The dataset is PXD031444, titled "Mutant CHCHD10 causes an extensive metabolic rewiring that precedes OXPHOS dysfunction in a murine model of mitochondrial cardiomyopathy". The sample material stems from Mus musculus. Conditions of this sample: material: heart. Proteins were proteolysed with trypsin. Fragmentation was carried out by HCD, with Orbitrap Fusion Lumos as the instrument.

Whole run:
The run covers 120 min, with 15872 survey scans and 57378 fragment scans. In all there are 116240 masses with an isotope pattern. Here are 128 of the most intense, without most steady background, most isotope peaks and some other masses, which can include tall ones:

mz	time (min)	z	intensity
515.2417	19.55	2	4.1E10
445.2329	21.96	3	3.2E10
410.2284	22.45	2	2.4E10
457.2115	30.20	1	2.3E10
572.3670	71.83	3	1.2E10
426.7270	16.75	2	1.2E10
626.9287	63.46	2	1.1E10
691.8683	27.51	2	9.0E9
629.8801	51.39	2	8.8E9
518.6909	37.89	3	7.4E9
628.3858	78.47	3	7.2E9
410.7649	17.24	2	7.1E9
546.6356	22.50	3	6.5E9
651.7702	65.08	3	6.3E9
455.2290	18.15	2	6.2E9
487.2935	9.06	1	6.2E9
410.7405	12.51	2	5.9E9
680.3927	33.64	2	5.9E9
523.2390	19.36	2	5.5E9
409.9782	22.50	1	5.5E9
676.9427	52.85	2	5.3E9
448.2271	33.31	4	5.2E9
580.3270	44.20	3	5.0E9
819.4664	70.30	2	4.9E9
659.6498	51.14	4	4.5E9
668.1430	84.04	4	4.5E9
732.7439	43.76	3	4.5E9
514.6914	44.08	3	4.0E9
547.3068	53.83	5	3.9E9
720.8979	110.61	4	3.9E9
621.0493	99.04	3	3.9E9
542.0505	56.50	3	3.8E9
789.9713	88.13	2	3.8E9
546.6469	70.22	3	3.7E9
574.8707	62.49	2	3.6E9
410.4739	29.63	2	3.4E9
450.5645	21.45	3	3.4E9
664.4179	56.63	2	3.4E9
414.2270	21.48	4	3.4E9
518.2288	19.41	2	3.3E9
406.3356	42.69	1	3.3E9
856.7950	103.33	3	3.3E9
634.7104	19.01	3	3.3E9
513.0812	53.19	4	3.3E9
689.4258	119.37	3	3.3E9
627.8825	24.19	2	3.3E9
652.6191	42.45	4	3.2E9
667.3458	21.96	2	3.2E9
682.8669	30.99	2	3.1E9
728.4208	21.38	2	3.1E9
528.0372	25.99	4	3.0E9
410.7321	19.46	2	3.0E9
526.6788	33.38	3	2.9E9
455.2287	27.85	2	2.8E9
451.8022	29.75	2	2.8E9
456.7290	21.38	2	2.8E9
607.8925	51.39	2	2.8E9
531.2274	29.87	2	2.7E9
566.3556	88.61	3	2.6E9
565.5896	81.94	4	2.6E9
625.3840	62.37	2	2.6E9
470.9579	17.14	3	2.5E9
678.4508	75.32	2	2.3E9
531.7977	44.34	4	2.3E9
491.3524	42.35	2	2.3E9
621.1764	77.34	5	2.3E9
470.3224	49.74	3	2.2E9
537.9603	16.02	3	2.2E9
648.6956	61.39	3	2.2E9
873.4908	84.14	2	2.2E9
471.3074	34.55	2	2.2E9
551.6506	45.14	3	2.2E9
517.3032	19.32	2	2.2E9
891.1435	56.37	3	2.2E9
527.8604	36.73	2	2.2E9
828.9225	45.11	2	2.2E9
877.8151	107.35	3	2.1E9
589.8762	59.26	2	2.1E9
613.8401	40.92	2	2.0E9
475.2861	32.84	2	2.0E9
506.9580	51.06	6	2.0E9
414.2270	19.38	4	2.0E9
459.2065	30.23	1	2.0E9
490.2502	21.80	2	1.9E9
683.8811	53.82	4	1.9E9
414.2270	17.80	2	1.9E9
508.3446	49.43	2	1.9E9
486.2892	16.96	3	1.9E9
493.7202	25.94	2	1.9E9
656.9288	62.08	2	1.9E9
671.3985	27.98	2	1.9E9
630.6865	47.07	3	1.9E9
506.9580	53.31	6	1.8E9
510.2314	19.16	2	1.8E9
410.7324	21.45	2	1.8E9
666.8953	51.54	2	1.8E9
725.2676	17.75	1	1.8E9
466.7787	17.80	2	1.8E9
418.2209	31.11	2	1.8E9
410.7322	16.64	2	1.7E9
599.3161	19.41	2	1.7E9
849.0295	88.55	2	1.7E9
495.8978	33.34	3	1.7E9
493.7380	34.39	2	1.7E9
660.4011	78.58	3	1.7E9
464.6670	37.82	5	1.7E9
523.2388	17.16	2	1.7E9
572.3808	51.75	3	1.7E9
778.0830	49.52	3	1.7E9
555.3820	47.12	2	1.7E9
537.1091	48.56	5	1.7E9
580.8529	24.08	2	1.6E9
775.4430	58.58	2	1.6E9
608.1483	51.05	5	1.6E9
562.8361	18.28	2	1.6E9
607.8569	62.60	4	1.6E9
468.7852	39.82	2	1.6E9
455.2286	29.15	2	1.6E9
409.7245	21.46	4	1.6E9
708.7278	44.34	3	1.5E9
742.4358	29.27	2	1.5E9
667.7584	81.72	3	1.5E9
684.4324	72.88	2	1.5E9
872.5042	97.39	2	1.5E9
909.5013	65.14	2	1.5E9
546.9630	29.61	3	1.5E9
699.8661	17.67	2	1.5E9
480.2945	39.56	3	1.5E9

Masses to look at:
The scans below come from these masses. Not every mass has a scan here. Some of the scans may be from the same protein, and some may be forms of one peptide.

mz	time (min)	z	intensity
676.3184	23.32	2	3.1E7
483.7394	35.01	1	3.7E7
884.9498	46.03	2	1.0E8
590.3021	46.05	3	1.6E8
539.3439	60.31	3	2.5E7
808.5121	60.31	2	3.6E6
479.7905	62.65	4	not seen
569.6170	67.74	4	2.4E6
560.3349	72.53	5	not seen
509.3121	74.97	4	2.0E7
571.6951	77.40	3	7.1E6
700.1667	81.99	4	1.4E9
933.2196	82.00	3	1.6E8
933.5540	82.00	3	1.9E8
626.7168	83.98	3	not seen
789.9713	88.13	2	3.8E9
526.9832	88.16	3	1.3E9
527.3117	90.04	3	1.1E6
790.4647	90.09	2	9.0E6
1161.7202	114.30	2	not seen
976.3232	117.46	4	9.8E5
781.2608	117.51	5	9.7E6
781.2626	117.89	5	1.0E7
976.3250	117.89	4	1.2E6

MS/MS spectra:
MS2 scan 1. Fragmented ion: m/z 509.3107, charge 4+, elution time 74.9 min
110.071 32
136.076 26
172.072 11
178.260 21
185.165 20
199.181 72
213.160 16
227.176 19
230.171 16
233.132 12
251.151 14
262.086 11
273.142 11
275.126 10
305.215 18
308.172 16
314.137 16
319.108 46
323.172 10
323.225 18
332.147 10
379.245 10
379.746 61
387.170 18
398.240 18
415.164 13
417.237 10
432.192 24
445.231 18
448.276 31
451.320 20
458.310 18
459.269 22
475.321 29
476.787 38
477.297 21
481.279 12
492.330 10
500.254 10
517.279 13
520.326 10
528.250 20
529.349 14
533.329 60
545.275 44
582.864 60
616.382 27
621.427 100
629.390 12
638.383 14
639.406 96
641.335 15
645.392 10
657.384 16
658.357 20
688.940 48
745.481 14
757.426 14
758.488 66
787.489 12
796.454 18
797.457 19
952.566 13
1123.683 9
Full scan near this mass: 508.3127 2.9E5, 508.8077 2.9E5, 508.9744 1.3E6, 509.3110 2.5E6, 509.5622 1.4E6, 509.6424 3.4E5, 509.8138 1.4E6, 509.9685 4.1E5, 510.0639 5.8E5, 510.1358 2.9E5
Peptide matches:
- LLGNM(ox)IVIVLGHHLGK(tmtpro) - 0.99
Identified fragments:
H immonium: 110.071
internal GN: 172.072
internal IV-28: 185.165
a2: 199.181
internal IV: 213.160
b2: 227.176
internal HL: 251.151
internal NM(ox): 262.086
internal HH: 275.126
intact tag: 305.215
internal LGH: 308.172
internal GNM(ox): 319.108
internal GHH: 332.147
y4^2: 379.746
b4: 398.240
internal LGNM(ox): 432.192
internal LGHH: 445.231
y5^2: 448.276
y1: 451.320
y6^2: 476.787
b5-64: 481.279
a5: 517.279
b5-17: 528.250
y7^2: 533.329
b5: 545.275
y8^2: 582.864
y3: 621.427
y9^2: 639.406
b6-17: 641.335
b6: 658.357
y10^2: 688.940
y11^2: 745.481
b7: 757.426
y4: 758.488
y6: 952.566

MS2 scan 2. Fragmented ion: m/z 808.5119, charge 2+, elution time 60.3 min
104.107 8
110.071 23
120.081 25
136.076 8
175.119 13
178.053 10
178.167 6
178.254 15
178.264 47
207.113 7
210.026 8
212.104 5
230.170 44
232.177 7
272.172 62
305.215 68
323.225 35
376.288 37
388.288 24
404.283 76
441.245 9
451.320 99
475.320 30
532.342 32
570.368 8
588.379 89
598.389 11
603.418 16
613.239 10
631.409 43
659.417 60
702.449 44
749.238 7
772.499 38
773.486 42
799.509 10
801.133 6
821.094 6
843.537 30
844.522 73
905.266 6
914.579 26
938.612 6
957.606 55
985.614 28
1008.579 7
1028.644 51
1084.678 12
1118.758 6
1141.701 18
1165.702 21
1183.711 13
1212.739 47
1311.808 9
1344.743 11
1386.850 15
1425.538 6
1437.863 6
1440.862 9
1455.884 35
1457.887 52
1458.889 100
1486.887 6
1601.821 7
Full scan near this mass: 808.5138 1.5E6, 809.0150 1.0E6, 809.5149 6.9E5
Peptide matches:
- (tmtpro)-VAGVAAALAHK(tmtpro) - 0.99
Identified fragments:
H immonium: 110.071
intact tag: 305.215
a1: 376.288
b1: 404.283
y1: 451.320
b2: 475.320
b3: 532.342
y2-18: 570.368
y2: 588.379
a4: 603.418
b4: 631.409
y3: 659.417
b5: 702.449
y4: 772.499
b6: 773.486
prec-18^2: 799.509
y5: 843.537
b7: 844.522
y6: 914.579
b8: 957.606
y7: 985.614
b9: 1028.644
y8: 1084.678
y9: 1141.701
b10: 1165.702
y10: 1212.739

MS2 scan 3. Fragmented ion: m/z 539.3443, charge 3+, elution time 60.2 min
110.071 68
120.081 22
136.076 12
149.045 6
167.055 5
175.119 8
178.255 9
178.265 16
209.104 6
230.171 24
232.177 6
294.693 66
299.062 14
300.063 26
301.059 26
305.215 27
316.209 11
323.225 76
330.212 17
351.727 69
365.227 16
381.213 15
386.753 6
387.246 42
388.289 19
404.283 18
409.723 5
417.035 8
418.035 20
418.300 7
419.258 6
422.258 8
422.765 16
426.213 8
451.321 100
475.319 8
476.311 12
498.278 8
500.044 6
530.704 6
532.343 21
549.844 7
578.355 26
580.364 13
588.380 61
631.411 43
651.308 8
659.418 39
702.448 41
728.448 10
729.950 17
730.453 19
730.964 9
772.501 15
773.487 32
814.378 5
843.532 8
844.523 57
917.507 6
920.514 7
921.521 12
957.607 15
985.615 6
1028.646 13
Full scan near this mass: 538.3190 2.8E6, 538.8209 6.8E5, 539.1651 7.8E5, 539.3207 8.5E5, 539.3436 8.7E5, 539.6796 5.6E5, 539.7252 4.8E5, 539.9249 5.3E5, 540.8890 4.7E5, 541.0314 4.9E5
Same neutral mass as scan 2, at another charge and at about the same time. The peaks in common include that scan's b8, b9, y1, y2, y3, y4, y5 and y7.
Peptide matches:
- (tmtpro)-VAGVAAALAHK(tmtpro) - 0.99
Identified fragments:
H immonium: 110.071
internal AH: 209.104
y2^2: 294.693
intact tag: 305.215
y3^2: 330.212
y4^2: 386.753
b1: 404.283
y1: 451.321
b2: 475.319
b3: 532.343
y2: 588.380
b4: 631.411
y3: 659.418
b5: 702.448
y4: 772.501
b6: 773.487
y5: 843.532
b7: 844.523
b8: 957.607
y7: 985.615
b9: 1028.646

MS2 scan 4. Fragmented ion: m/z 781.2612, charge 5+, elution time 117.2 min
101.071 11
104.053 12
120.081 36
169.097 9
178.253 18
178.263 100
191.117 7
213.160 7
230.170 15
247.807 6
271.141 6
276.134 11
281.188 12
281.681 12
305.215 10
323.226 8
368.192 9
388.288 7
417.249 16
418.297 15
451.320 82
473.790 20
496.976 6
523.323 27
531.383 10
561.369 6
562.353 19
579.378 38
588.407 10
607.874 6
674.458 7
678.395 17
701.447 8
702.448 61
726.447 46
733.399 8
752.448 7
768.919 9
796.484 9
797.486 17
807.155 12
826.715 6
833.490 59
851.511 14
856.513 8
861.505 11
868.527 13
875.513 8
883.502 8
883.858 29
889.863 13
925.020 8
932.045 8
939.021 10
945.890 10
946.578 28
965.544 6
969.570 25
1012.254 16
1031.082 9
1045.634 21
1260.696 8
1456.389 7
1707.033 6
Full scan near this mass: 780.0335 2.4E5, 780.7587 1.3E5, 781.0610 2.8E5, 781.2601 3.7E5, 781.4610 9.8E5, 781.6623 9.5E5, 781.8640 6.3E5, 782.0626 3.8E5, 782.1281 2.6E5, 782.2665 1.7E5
Peptide matches:
- (tmtpro)-LLGNMIVIVLGHHLGK(tmtpro)DFTPAAQAAFQK(tmtpro) - 0.99
Identified fragments:
Q immonium: 101.071
M immonium: 104.053
F immonium: 120.081
internal PA: 169.097
internal IV: 213.160
internal AAQ: 271.141
internal FQ: 276.134
y2-17^2: 281.681
intact tag: 305.215
internal PAAQ: 368.192
b1: 418.297
y1: 451.320
b2: 531.383
y2-18: 561.369
y2-17: 562.353
y2: 579.378
b3: 588.407
b4: 702.448
y3: 726.447
y4: 797.486
b17^3: 807.155
b5: 833.490
b13^2: 851.511
y5: 868.527
b19^3: 889.863
b21^3: 945.890
b6: 946.578
b22^3: 969.570
b23^3: 1012.254
b7: 1045.634

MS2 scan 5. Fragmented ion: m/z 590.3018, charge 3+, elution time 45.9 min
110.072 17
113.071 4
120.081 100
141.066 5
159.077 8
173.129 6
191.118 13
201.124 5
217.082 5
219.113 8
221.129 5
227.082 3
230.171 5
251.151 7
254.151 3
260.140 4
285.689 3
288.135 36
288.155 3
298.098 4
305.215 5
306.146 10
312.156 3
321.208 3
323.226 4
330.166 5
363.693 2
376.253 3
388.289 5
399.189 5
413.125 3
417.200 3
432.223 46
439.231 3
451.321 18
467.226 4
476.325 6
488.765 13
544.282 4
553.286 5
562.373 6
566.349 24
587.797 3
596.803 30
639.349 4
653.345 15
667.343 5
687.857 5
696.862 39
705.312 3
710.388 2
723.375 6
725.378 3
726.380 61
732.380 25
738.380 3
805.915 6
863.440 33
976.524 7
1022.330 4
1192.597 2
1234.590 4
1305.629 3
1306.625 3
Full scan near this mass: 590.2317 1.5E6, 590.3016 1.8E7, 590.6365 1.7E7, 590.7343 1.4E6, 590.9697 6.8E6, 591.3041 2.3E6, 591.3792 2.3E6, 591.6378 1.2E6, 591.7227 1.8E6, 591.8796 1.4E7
Peptide matches:
- GTFASLSELHC(cam)DK(tmtpro) - 0.99
Identified fragments:
H immonium: 110.072
F immonium: 120.081
b2-18: 141.066
b2: 159.077
internal SL-28: 173.129
internal FA-28: 191.118
internal SL: 201.124
internal SE: 217.082
internal FA: 219.113
internal LH: 251.151
b3-18: 288.135
internal SLS: 288.155
internal HC(cam): 298.098
intact tag: 305.215
b3: 306.146
internal LSE-18: 312.156
internal LSE: 330.166
y3^2: 363.693
internal HC(cam)D: 413.125
internal SLSE: 417.200
y4^2: 432.223
y1: 451.321
internal SELH: 467.226
y5^2: 488.765
y6-18^2: 544.282
y6^2: 553.286
y2: 566.349
y7-18^2: 587.797
y7^2: 596.803
y8^2: 653.345
y9-18^2: 687.857
y9^2: 696.862
y10-18^2: 723.375
y3: 726.380
y10^2: 732.380
y11^2: 805.915
y4: 863.440
y5: 976.524
y7: 1192.597

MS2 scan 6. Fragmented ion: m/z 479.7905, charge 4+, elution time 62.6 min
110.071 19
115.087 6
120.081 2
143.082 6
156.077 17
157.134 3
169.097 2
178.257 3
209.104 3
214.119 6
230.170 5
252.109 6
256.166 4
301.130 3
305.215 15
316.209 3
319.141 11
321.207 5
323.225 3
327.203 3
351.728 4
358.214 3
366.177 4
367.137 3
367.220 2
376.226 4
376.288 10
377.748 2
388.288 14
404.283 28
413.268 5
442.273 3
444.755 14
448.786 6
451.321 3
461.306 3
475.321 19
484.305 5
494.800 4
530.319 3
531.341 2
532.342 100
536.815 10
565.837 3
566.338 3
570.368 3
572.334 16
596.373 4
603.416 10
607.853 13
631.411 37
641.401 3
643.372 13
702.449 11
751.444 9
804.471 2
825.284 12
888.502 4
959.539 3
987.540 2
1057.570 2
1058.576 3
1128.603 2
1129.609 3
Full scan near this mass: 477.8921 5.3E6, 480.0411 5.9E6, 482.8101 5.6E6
Against scan 3, this peptide measures about 300.12 Da heavier. Recurring here: that scan's b1, b2, b3, b4 and b5. Shifted by that mass, divided by the ion's charge: that scan's y1 to 751.444 (y3 here), y2 to 888.502 (y4 here), y2^2 to 444.755 (y4^2 here), y3 to 959.539 (y5 here), y4^2 to 536.815 (y6^2 here).
Peptide matches:
- (tmtpro)-VAGVAAALAHK(tmtpro)YH - 0.99
Identified fragments:
H immonium: 110.071
internal AA-28: 115.087
internal AA: 143.082
y1: 156.077
internal AH: 209.104
internal AAA: 214.119
internal AAL: 256.166
y2-18: 301.130
intact tag: 305.215
y2: 319.141
internal AAAL: 327.203
y6^3: 358.214
y3^2: 376.226
a1: 376.288
b1: 404.283
y4^2: 444.755
b2: 475.321
b3: 532.342
y6^2: 536.815
internal HK(tmtpro): 570.368
y7^2: 572.334
internal K(tmtpro)Y: 596.373
a4: 603.416
y8^2: 607.853
b4: 631.411
y9^2: 643.372
b5: 702.449
y3: 751.444
internal AHK(tmtpro)Y: 804.471
y4: 888.502
y5: 959.539

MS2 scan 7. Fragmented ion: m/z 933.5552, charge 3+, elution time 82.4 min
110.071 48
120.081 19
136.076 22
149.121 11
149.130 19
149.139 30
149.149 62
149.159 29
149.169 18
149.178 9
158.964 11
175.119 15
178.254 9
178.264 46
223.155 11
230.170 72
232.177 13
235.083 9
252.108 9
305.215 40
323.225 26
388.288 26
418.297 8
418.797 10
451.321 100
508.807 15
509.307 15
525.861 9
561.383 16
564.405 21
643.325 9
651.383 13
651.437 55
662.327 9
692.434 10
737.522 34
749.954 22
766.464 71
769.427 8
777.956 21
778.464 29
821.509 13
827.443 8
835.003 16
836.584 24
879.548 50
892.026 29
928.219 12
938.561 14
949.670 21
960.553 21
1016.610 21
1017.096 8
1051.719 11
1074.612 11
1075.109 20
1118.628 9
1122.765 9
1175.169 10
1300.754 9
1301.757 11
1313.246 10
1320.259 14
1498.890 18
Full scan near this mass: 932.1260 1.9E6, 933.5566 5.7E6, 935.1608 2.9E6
Peptide matches:
- (tmtpro)-K(tmtpro)VITAFN(deam)DGLNHLDSLK(tmtpro) - 0.85
Identified fragments:
H immonium: 110.071
F immonium: 120.081
internal NH: 252.108
intact tag: 305.215
b2^2: 418.797
y1: 451.321
y6^2: 508.807
y6^2 M+1: 509.307
b4^2: 525.861
b5^2: 561.383
y2: 564.405
y3: 651.437
b7^2: 692.434
b1: 737.522
b8^2: 749.954
y4: 766.464
b9^2: 778.464
b10^2: 835.003
b2: 836.584
y5: 879.548
b11^2: 892.026
b3: 949.670
b12^2: 960.553
y6: 1016.610
b13^2: 1017.096
b14^2: 1074.612
b14^2 M+1: 1075.109
y9: 1300.754
y9 M+1: 1301.757
b8: 1498.890

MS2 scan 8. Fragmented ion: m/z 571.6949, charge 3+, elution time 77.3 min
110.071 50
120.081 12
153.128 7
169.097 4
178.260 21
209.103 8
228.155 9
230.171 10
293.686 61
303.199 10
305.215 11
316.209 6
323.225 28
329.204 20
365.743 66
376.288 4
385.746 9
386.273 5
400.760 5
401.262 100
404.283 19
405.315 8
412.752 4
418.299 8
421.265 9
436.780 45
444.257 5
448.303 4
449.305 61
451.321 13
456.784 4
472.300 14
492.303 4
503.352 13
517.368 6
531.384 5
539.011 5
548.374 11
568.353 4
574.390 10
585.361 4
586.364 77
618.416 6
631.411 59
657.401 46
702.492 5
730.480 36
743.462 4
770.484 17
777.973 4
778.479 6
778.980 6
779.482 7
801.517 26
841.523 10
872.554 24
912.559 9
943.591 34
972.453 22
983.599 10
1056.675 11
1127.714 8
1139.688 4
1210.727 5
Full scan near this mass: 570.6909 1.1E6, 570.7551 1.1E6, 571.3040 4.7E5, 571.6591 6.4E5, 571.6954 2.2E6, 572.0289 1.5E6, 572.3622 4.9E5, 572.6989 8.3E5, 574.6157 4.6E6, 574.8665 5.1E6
Peptide matches:
- (tmtpro)-VVAGVAAT(-h2o)LGHK(tmtpro) - 0.65
- (tmtpro)-VVAGVAT(-h2o)ALGHK(tmtpro) - 0.05
These differ by one swap of neighbours.
Identified fragments, assuming the first:
H immonium: 110.071
intact tag: 305.215
a1: 376.288
b1: 404.283
y5-17^2: 412.752
y5^2: 421.265
y1: 451.321
y6^2: 456.784
y7^2: 492.303
b2: 503.352
b3: 574.390
b4: 631.411
b5: 730.480
b6: 801.517
y5: 841.523
b7: 872.554
y6: 912.559
y7: 983.599
y9: 1139.688
y10: 1210.727

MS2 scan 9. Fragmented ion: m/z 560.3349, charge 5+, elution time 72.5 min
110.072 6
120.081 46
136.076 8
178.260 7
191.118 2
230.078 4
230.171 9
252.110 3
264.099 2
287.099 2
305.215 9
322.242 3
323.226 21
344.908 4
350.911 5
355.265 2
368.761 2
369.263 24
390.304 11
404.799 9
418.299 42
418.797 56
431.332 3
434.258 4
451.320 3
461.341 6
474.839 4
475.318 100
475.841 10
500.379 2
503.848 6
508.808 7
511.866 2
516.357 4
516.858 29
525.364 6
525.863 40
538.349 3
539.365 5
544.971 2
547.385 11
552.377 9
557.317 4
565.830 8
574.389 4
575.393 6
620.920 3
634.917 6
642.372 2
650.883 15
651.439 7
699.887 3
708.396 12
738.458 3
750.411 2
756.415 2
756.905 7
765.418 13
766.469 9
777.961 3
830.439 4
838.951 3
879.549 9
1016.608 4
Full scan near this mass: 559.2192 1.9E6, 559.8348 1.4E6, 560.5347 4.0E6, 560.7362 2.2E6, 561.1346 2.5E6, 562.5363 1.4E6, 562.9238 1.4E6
Relative to scan 7, this peptide measures about 1.01 Da lighter. Recurring here: that scan's b2^2, b4^2, y1, y3, y4, y5, y6 and y6^2. Moved by the same mass, divided by the ion's charge: that scan's b9^2 to 777.961.
Peptide matches:
- (tmtpro)-K(tmtpro)VITAFNDGLNHLDSLK(tmtpro) - 0.99
Identified fragments:
H immonium: 110.072
F immonium: 120.081
internal ND: 230.078
internal NH: 252.110
internal NDG: 287.099
intact tag: 305.215
b1^2: 369.263
b2^2: 418.797
y9^3: 434.258
y1: 451.320
y6^2: 508.808
b4-18^2: 516.858
b4^2: 525.863
b5-18^2: 552.377
y7-17^2: 557.317
y7^2: 565.830
b6^2: 634.917
y9-17^2: 642.372
y9^2: 650.883
y3: 651.439
y10-17^2: 699.887
y10^2: 708.396
y11-18^2: 756.415
y11-17^2: 756.905
y11^2: 765.418
y4: 766.469
b9^2: 777.961
y12-17^2: 830.439
y12^2: 838.951
y5: 879.549
y6: 1016.608

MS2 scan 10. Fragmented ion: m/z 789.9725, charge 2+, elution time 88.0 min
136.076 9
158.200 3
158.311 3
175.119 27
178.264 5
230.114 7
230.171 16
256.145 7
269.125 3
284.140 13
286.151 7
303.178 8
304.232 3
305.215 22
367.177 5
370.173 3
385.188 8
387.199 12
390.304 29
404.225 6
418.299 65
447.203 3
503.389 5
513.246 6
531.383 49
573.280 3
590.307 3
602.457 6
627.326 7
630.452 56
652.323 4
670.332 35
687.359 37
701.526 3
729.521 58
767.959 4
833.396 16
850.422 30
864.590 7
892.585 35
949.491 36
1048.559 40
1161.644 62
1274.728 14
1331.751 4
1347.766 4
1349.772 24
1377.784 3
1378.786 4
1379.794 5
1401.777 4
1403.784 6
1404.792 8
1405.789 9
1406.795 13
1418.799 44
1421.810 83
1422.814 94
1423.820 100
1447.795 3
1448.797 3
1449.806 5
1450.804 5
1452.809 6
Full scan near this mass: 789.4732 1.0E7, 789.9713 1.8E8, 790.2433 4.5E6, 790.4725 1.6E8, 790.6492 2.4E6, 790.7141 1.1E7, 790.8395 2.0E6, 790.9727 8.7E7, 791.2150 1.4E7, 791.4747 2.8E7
Peptide matches:
- (tmtpro)-LLVVYPWTQR - 0.99
Identified fragments:
Y immonium: 136.076
y1: 175.119
internal TQ: 230.114
internal PW-28: 256.145
internal PW: 284.140
y2-17: 286.151
y2: 303.178
intact tag: 305.215
internal PWT-18: 367.177
internal PWT: 385.188
y3-17: 387.199
a1: 390.304
y3: 404.225
b1: 418.299
internal YPW: 447.203
a2: 503.389
internal PWTQ: 513.246
b2: 531.383
y4-17: 573.280
y4: 590.307
a3: 602.457
b3: 630.452
y5-17: 670.332
y5: 687.359
a4: 701.526
b4: 729.521
y6-17: 833.396
y6: 850.422
a5: 864.590
b5: 892.585
y7: 949.491
y8: 1048.559
y9: 1161.644

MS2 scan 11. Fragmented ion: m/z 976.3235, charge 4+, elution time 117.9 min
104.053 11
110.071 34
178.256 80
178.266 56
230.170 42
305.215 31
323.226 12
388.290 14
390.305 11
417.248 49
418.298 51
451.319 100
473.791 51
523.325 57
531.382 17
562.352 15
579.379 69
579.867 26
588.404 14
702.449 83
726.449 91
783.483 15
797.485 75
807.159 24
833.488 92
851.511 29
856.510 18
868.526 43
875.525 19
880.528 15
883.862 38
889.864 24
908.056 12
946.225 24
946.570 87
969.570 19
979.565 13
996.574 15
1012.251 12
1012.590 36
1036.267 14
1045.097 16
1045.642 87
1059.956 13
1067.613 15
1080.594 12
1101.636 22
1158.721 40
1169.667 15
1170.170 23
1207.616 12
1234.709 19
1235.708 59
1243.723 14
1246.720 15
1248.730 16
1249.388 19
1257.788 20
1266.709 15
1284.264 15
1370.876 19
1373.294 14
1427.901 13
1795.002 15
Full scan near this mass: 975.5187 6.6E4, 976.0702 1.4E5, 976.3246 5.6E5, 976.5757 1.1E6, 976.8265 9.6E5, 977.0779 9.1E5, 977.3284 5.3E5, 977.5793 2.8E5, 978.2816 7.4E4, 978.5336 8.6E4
Same neutral mass as scan 4, at another charge. Shared peaks include scan 4's b19^3, b22^3, b23^3, y1, y2, y3, y4 and y5.
Peptide matches:
- (tmtpro)-LLGNMIVIVLGHHLGK(tmtpro)DFTPAAQAAFQK(tmtpro) - 0.99
Identified fragments:
M immonium: 104.053
H immonium: 110.071
intact tag: 305.215
a1: 390.305
b1: 418.298
y1: 451.319
b2: 531.382
y2-17: 562.352
y2: 579.379
b3: 588.404
b4: 702.449
y3: 726.449
y4: 797.485
b17^3: 807.159
b5: 833.488
b13^2: 851.511
y5: 868.526
b19^3: 889.864
b14^2: 908.056
b6: 946.570
b22^3: 969.570
y6-17: 979.565
y6: 996.574
b23^3: 1012.251
b23^3 M+1: 1012.590
b7: 1045.642
y7: 1067.613
b8: 1158.721
y16^2: 1169.667
y16^2 M+1: 1170.170
y9: 1235.708
b9: 1257.788
y18^2: 1266.709
b10: 1370.876
b11: 1427.901

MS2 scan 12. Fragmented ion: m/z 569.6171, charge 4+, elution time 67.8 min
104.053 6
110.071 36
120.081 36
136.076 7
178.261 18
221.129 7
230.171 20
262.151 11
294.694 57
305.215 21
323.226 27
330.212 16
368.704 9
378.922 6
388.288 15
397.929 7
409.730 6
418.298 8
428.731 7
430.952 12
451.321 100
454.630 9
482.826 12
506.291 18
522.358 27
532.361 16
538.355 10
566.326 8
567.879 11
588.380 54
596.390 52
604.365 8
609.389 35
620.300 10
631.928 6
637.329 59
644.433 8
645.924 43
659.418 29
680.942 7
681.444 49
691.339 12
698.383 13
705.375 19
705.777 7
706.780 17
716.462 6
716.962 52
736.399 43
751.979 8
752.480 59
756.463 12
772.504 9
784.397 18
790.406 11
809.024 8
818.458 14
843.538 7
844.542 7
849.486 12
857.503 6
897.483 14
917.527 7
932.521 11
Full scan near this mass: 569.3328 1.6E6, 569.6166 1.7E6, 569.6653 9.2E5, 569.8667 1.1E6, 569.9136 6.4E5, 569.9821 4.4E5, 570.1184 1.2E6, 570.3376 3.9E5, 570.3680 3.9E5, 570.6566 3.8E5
Compared with scan 3, this peptide measures about 659.43 Da heavier. The peaks in common include scan 3's y1, y2, y2^2, y3, y3^2, y4 and y5.
Peptide matches:
- (tmtpro)-QK(tmtpro)VVAGVAAALAHK(tmtpro) - 0.99
Identified fragments:
H immonium: 110.071
y2^2: 294.694
intact tag: 305.215
y3^2: 330.212
y1: 451.321
b3^2: 482.826
b4^2: 532.361
b5^2: 567.879
y2: 588.380
b6^2: 596.390
b7^2: 645.924
y3: 659.418
b8^2: 681.444
b9^2: 716.962
b10^2: 752.480
y4: 772.504
b11^2: 809.024
y5: 843.538
b12^2: 844.542

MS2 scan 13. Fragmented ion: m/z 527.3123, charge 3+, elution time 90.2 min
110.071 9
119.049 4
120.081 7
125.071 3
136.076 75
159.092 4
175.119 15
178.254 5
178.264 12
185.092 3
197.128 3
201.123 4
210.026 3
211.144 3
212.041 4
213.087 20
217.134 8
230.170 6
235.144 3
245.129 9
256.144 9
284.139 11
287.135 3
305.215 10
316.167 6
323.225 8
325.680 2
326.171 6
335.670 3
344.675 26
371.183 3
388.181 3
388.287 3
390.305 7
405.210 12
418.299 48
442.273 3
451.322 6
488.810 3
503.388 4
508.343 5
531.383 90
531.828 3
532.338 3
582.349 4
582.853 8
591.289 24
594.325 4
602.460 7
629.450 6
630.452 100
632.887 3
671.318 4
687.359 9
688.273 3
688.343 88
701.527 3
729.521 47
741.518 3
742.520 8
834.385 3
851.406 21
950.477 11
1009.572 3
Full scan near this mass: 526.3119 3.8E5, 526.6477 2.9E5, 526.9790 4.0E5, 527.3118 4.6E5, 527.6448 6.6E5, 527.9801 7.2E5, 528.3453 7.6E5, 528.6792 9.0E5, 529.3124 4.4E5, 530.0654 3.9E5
Relative to scan 10, the neutral mass is about 0.98 Da heavier. Recurring here: scan 10's b1, b2, b3, b4 and y1. Moved by the same mass: scan 10's y3 to 405.210, y4 to 591.289, y5 to 688.343, y6 to 851.406, y7 to 950.477.
Peptide matches:
- (tmtpro)-LLVVYPWTQ(deam)R - 0.99
Identified fragments:
Y immonium: 136.076
W immonium: 159.092
y1: 175.119
internal PW-28: 256.144
internal PW: 284.139
y2-17: 287.135
intact tag: 305.215
y5-18^2: 335.670
y5^2: 344.675
y3-17: 388.181
a1: 390.305
y3: 405.210
b1: 418.299
a2: 503.388
b2: 531.383
y4: 591.289
a3: 602.460
b3: 630.452
y5-17: 671.318
y5: 688.343
a4: 701.527
b4: 729.521
y6-17: 834.385
y6: 851.406
y7: 950.477

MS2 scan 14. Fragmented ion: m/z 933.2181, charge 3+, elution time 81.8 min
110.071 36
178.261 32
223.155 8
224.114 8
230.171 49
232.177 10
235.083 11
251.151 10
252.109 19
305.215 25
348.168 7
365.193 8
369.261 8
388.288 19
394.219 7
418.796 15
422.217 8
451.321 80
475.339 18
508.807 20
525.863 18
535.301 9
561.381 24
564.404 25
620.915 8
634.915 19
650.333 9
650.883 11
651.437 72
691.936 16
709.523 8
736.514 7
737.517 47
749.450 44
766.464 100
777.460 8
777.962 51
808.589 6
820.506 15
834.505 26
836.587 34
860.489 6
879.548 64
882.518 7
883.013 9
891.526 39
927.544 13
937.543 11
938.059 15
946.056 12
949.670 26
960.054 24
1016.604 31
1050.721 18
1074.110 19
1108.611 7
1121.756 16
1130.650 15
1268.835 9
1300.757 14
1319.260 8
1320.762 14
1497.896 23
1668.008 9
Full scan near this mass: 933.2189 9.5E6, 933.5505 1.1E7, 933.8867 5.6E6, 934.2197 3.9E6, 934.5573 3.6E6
The same neutral mass as scan 9, at another charge, but 9 min later. Recurring here: scan 9's b9^2, y1, y3, y4, y5, y6, y6^2 and y9^2.
Peptide matches:
- (tmtpro)-K(tmtpro)VITAFNDGLNHLDSLK(tmtpro) - 0.99
Identified fragments:
H immonium: 110.071
internal HL-28: 223.155
internal NH-28: 224.114
internal HL: 251.151
internal NH: 252.109
intact tag: 305.215
internal LNH: 365.193
b1^2: 369.261
b2^2: 418.796
internal GLNH: 422.217
y1: 451.321
b3^2: 475.339
y6^2: 508.807
b4^2: 525.863
b5^2: 561.381
y2: 564.404
b6^2: 634.915
y9^2: 650.883
y3: 651.437
b7^2: 691.936
a1: 709.523
b1: 737.517
b8^2: 749.450
y4: 766.464
b9^2: 777.962
a2: 808.589
b10^2: 834.505
b2: 836.587
y5: 879.548
b11-18^2: 882.518
b11-17^2: 883.013
b11^2: 891.526
prec-17^3: 927.544
b3: 949.670
b12^2: 960.054
y6: 1016.604
b4: 1050.721
b14^2: 1074.110
b15-18^2: 1108.611
b5: 1121.756
y7: 1130.650
b6: 1268.835
y9: 1300.757
b8: 1497.896
b10: 1668.008

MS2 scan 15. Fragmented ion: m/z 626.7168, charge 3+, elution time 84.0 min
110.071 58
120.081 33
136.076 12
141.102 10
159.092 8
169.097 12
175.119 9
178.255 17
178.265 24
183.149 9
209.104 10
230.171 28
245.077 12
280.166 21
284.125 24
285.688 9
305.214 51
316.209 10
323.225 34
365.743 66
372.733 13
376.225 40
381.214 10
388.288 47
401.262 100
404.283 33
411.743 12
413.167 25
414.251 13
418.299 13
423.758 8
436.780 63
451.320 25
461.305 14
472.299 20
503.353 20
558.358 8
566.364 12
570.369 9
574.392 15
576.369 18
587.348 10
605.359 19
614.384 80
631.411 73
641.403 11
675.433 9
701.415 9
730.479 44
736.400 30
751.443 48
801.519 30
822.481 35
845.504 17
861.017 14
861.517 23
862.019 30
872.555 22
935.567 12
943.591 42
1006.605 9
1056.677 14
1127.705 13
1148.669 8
Peptide matches:
- (tmtpro)-VVAGVAAALAHK(tmtpro)Y - 0.90
Identified fragments:
H immonium: 110.071
Y immonium: 136.076
intact tag: 305.214
y3^2: 376.225
b1: 404.283
y4^2: 411.743
b2: 503.353
b3: 574.392
y2: 614.384
b4: 631.411
internal AHK(tmtpro): 641.403
b5: 730.479
y3: 751.443
b6: 801.519
y4: 822.481
b7: 872.555
y5: 935.567
b8: 943.591
y6: 1006.605
b9: 1056.677
b10: 1127.705
y8: 1148.669

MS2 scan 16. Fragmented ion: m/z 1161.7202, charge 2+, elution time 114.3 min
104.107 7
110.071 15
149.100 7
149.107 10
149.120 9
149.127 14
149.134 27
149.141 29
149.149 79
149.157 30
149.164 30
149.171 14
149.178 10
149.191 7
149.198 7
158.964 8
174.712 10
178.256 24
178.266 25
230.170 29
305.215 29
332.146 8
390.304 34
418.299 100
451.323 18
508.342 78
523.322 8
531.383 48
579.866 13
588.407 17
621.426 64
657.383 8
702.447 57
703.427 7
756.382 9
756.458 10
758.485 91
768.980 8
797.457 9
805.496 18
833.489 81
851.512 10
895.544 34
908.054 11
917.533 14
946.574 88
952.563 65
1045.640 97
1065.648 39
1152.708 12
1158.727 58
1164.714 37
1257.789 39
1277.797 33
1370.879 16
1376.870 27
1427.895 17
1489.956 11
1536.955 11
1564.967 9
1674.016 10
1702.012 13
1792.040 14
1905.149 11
Against scan 1, this peptide measures about 288.21 Da heavier. Shared peaks include scan 1's y1, y3, y4 and y6. Shifted by that mass: scan 1's b5 to 833.489, b6 to 946.574, b7 to 1045.640.
Peptide matches:
- (tmtpro)-LLGNMIVIVLGHHLGK(tmtpro) - 0.99
Identified fragments:
H immonium: 110.071
intact tag: 305.215
internal GHH: 332.146
a1: 390.304
b1: 418.299
y1: 451.323
y2: 508.342
b2: 531.383
b3: 588.407
y3: 621.426
b4: 702.447
y4: 758.485
a5: 805.496
b5: 833.489
b13^2: 851.512
y5: 895.544
b14^2: 908.054
b6: 946.574
y6: 952.563
b7: 1045.640
y7: 1065.648
prec-18^2: 1152.708
b8: 1158.727
y8: 1164.714
b9: 1257.789
y9: 1277.797
b10: 1370.879
y10: 1376.870
b11: 1427.895
y11: 1489.956
a12: 1536.955
b12: 1564.967
a13: 1674.016
b13: 1702.012
y15: 1905.149

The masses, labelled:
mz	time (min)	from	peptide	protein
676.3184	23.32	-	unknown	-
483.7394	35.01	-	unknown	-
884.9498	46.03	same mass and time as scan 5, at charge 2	GTFASLSELHC(cam)DK(tmtpro)	Hbb-b1 (or a close relative)
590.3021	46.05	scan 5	GTFASLSELHC(cam)DK(tmtpro)	Hbb-b1 (or a close relative)
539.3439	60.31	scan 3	(tmtpro)-VAGVAAALAHK(tmtpro)	a variant or close relative of Hbb-b1
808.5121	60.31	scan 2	(tmtpro)-VAGVAAALAHK(tmtpro)	a variant or close relative of Hbb-b1
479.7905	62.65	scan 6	(tmtpro)-VAGVAAALAHK(tmtpro)YH	a variant or close relative of Hbb-b1
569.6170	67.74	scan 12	(tmtpro)-QK(tmtpro)VVAGVAAALAHK(tmtpro)	a variant or close relative of Hbb-b1
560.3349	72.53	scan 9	(tmtpro)-K(tmtpro)VITAFNDGLNHLDSLK(tmtpro)	Hbb-b1 (or a close relative)
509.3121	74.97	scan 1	LLGNM(ox)IVIVLGHHLGK(tmtpro)	Hbb-b1 (or a close relative)
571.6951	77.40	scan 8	(tmtpro)-VVAGVAAT(-h2o)LGHK(tmtpro) (uncertain)	-
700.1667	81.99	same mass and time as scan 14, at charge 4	(tmtpro)-K(tmtpro)VITAFNDGLNHLDSLK(tmtpro)	Hbb-b1 (or a close relative)
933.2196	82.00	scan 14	(tmtpro)-K(tmtpro)VITAFNDGLNHLDSLK(tmtpro)	Hbb-b1 (or a close relative)
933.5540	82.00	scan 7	(tmtpro)-K(tmtpro)VITAFN(deam)DGLNHLDSLK(tmtpro)	Hbb-b1 (or a close relative)
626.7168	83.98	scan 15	(tmtpro)-VVAGVAAALAHK(tmtpro)Y	a variant or close relative of Hbb-b1
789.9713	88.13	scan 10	(tmtpro)-LLVVYPWTQR	Hbb-b1 (or a close relative)
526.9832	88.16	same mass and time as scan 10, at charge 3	(tmtpro)-LLVVYPWTQR	Hbb-b1 (or a close relative)
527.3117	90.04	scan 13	(tmtpro)-LLVVYPWTQ(deam)R	Hbb-b1 (or a close relative)
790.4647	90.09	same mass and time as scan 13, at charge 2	(tmtpro)-LLVVYPWTQ(deam)R	Hbb-b1 (or a close relative)
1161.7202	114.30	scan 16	(tmtpro)-LLGNMIVIVLGHHLGK(tmtpro)	Hbb-b1 (or a close relative)
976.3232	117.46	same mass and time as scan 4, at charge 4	(tmtpro)-LLGNMIVIVLGHHLGK(tmtpro)DFTPAAQAAFQK(tmtpro)	Hbb-b1 (or a close relative)
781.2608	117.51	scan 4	(tmtpro)-LLGNMIVIVLGHHLGK(tmtpro)DFTPAAQAAFQK(tmtpro)	Hbb-b1 (or a close relative)
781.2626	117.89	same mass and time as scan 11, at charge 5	(tmtpro)-LLGNMIVIVLGHHLGK(tmtpro)DFTPAAQAAFQK(tmtpro)	Hbb-b1 (or a close relative)
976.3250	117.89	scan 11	(tmtpro)-LLGNMIVIVLGHHLGK(tmtpro)DFTPAAQAAFQK(tmtpro)	Hbb-b1 (or a close relative)

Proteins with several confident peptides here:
- Scans 1, 2, 3, 4, 5, 6, 7, 9, 10, 11, 12, 13, 14, 15 and 16: 9 peptides of Hemoglobin subunit beta-1 (Hbb-b1, P02088) or of its close relatives.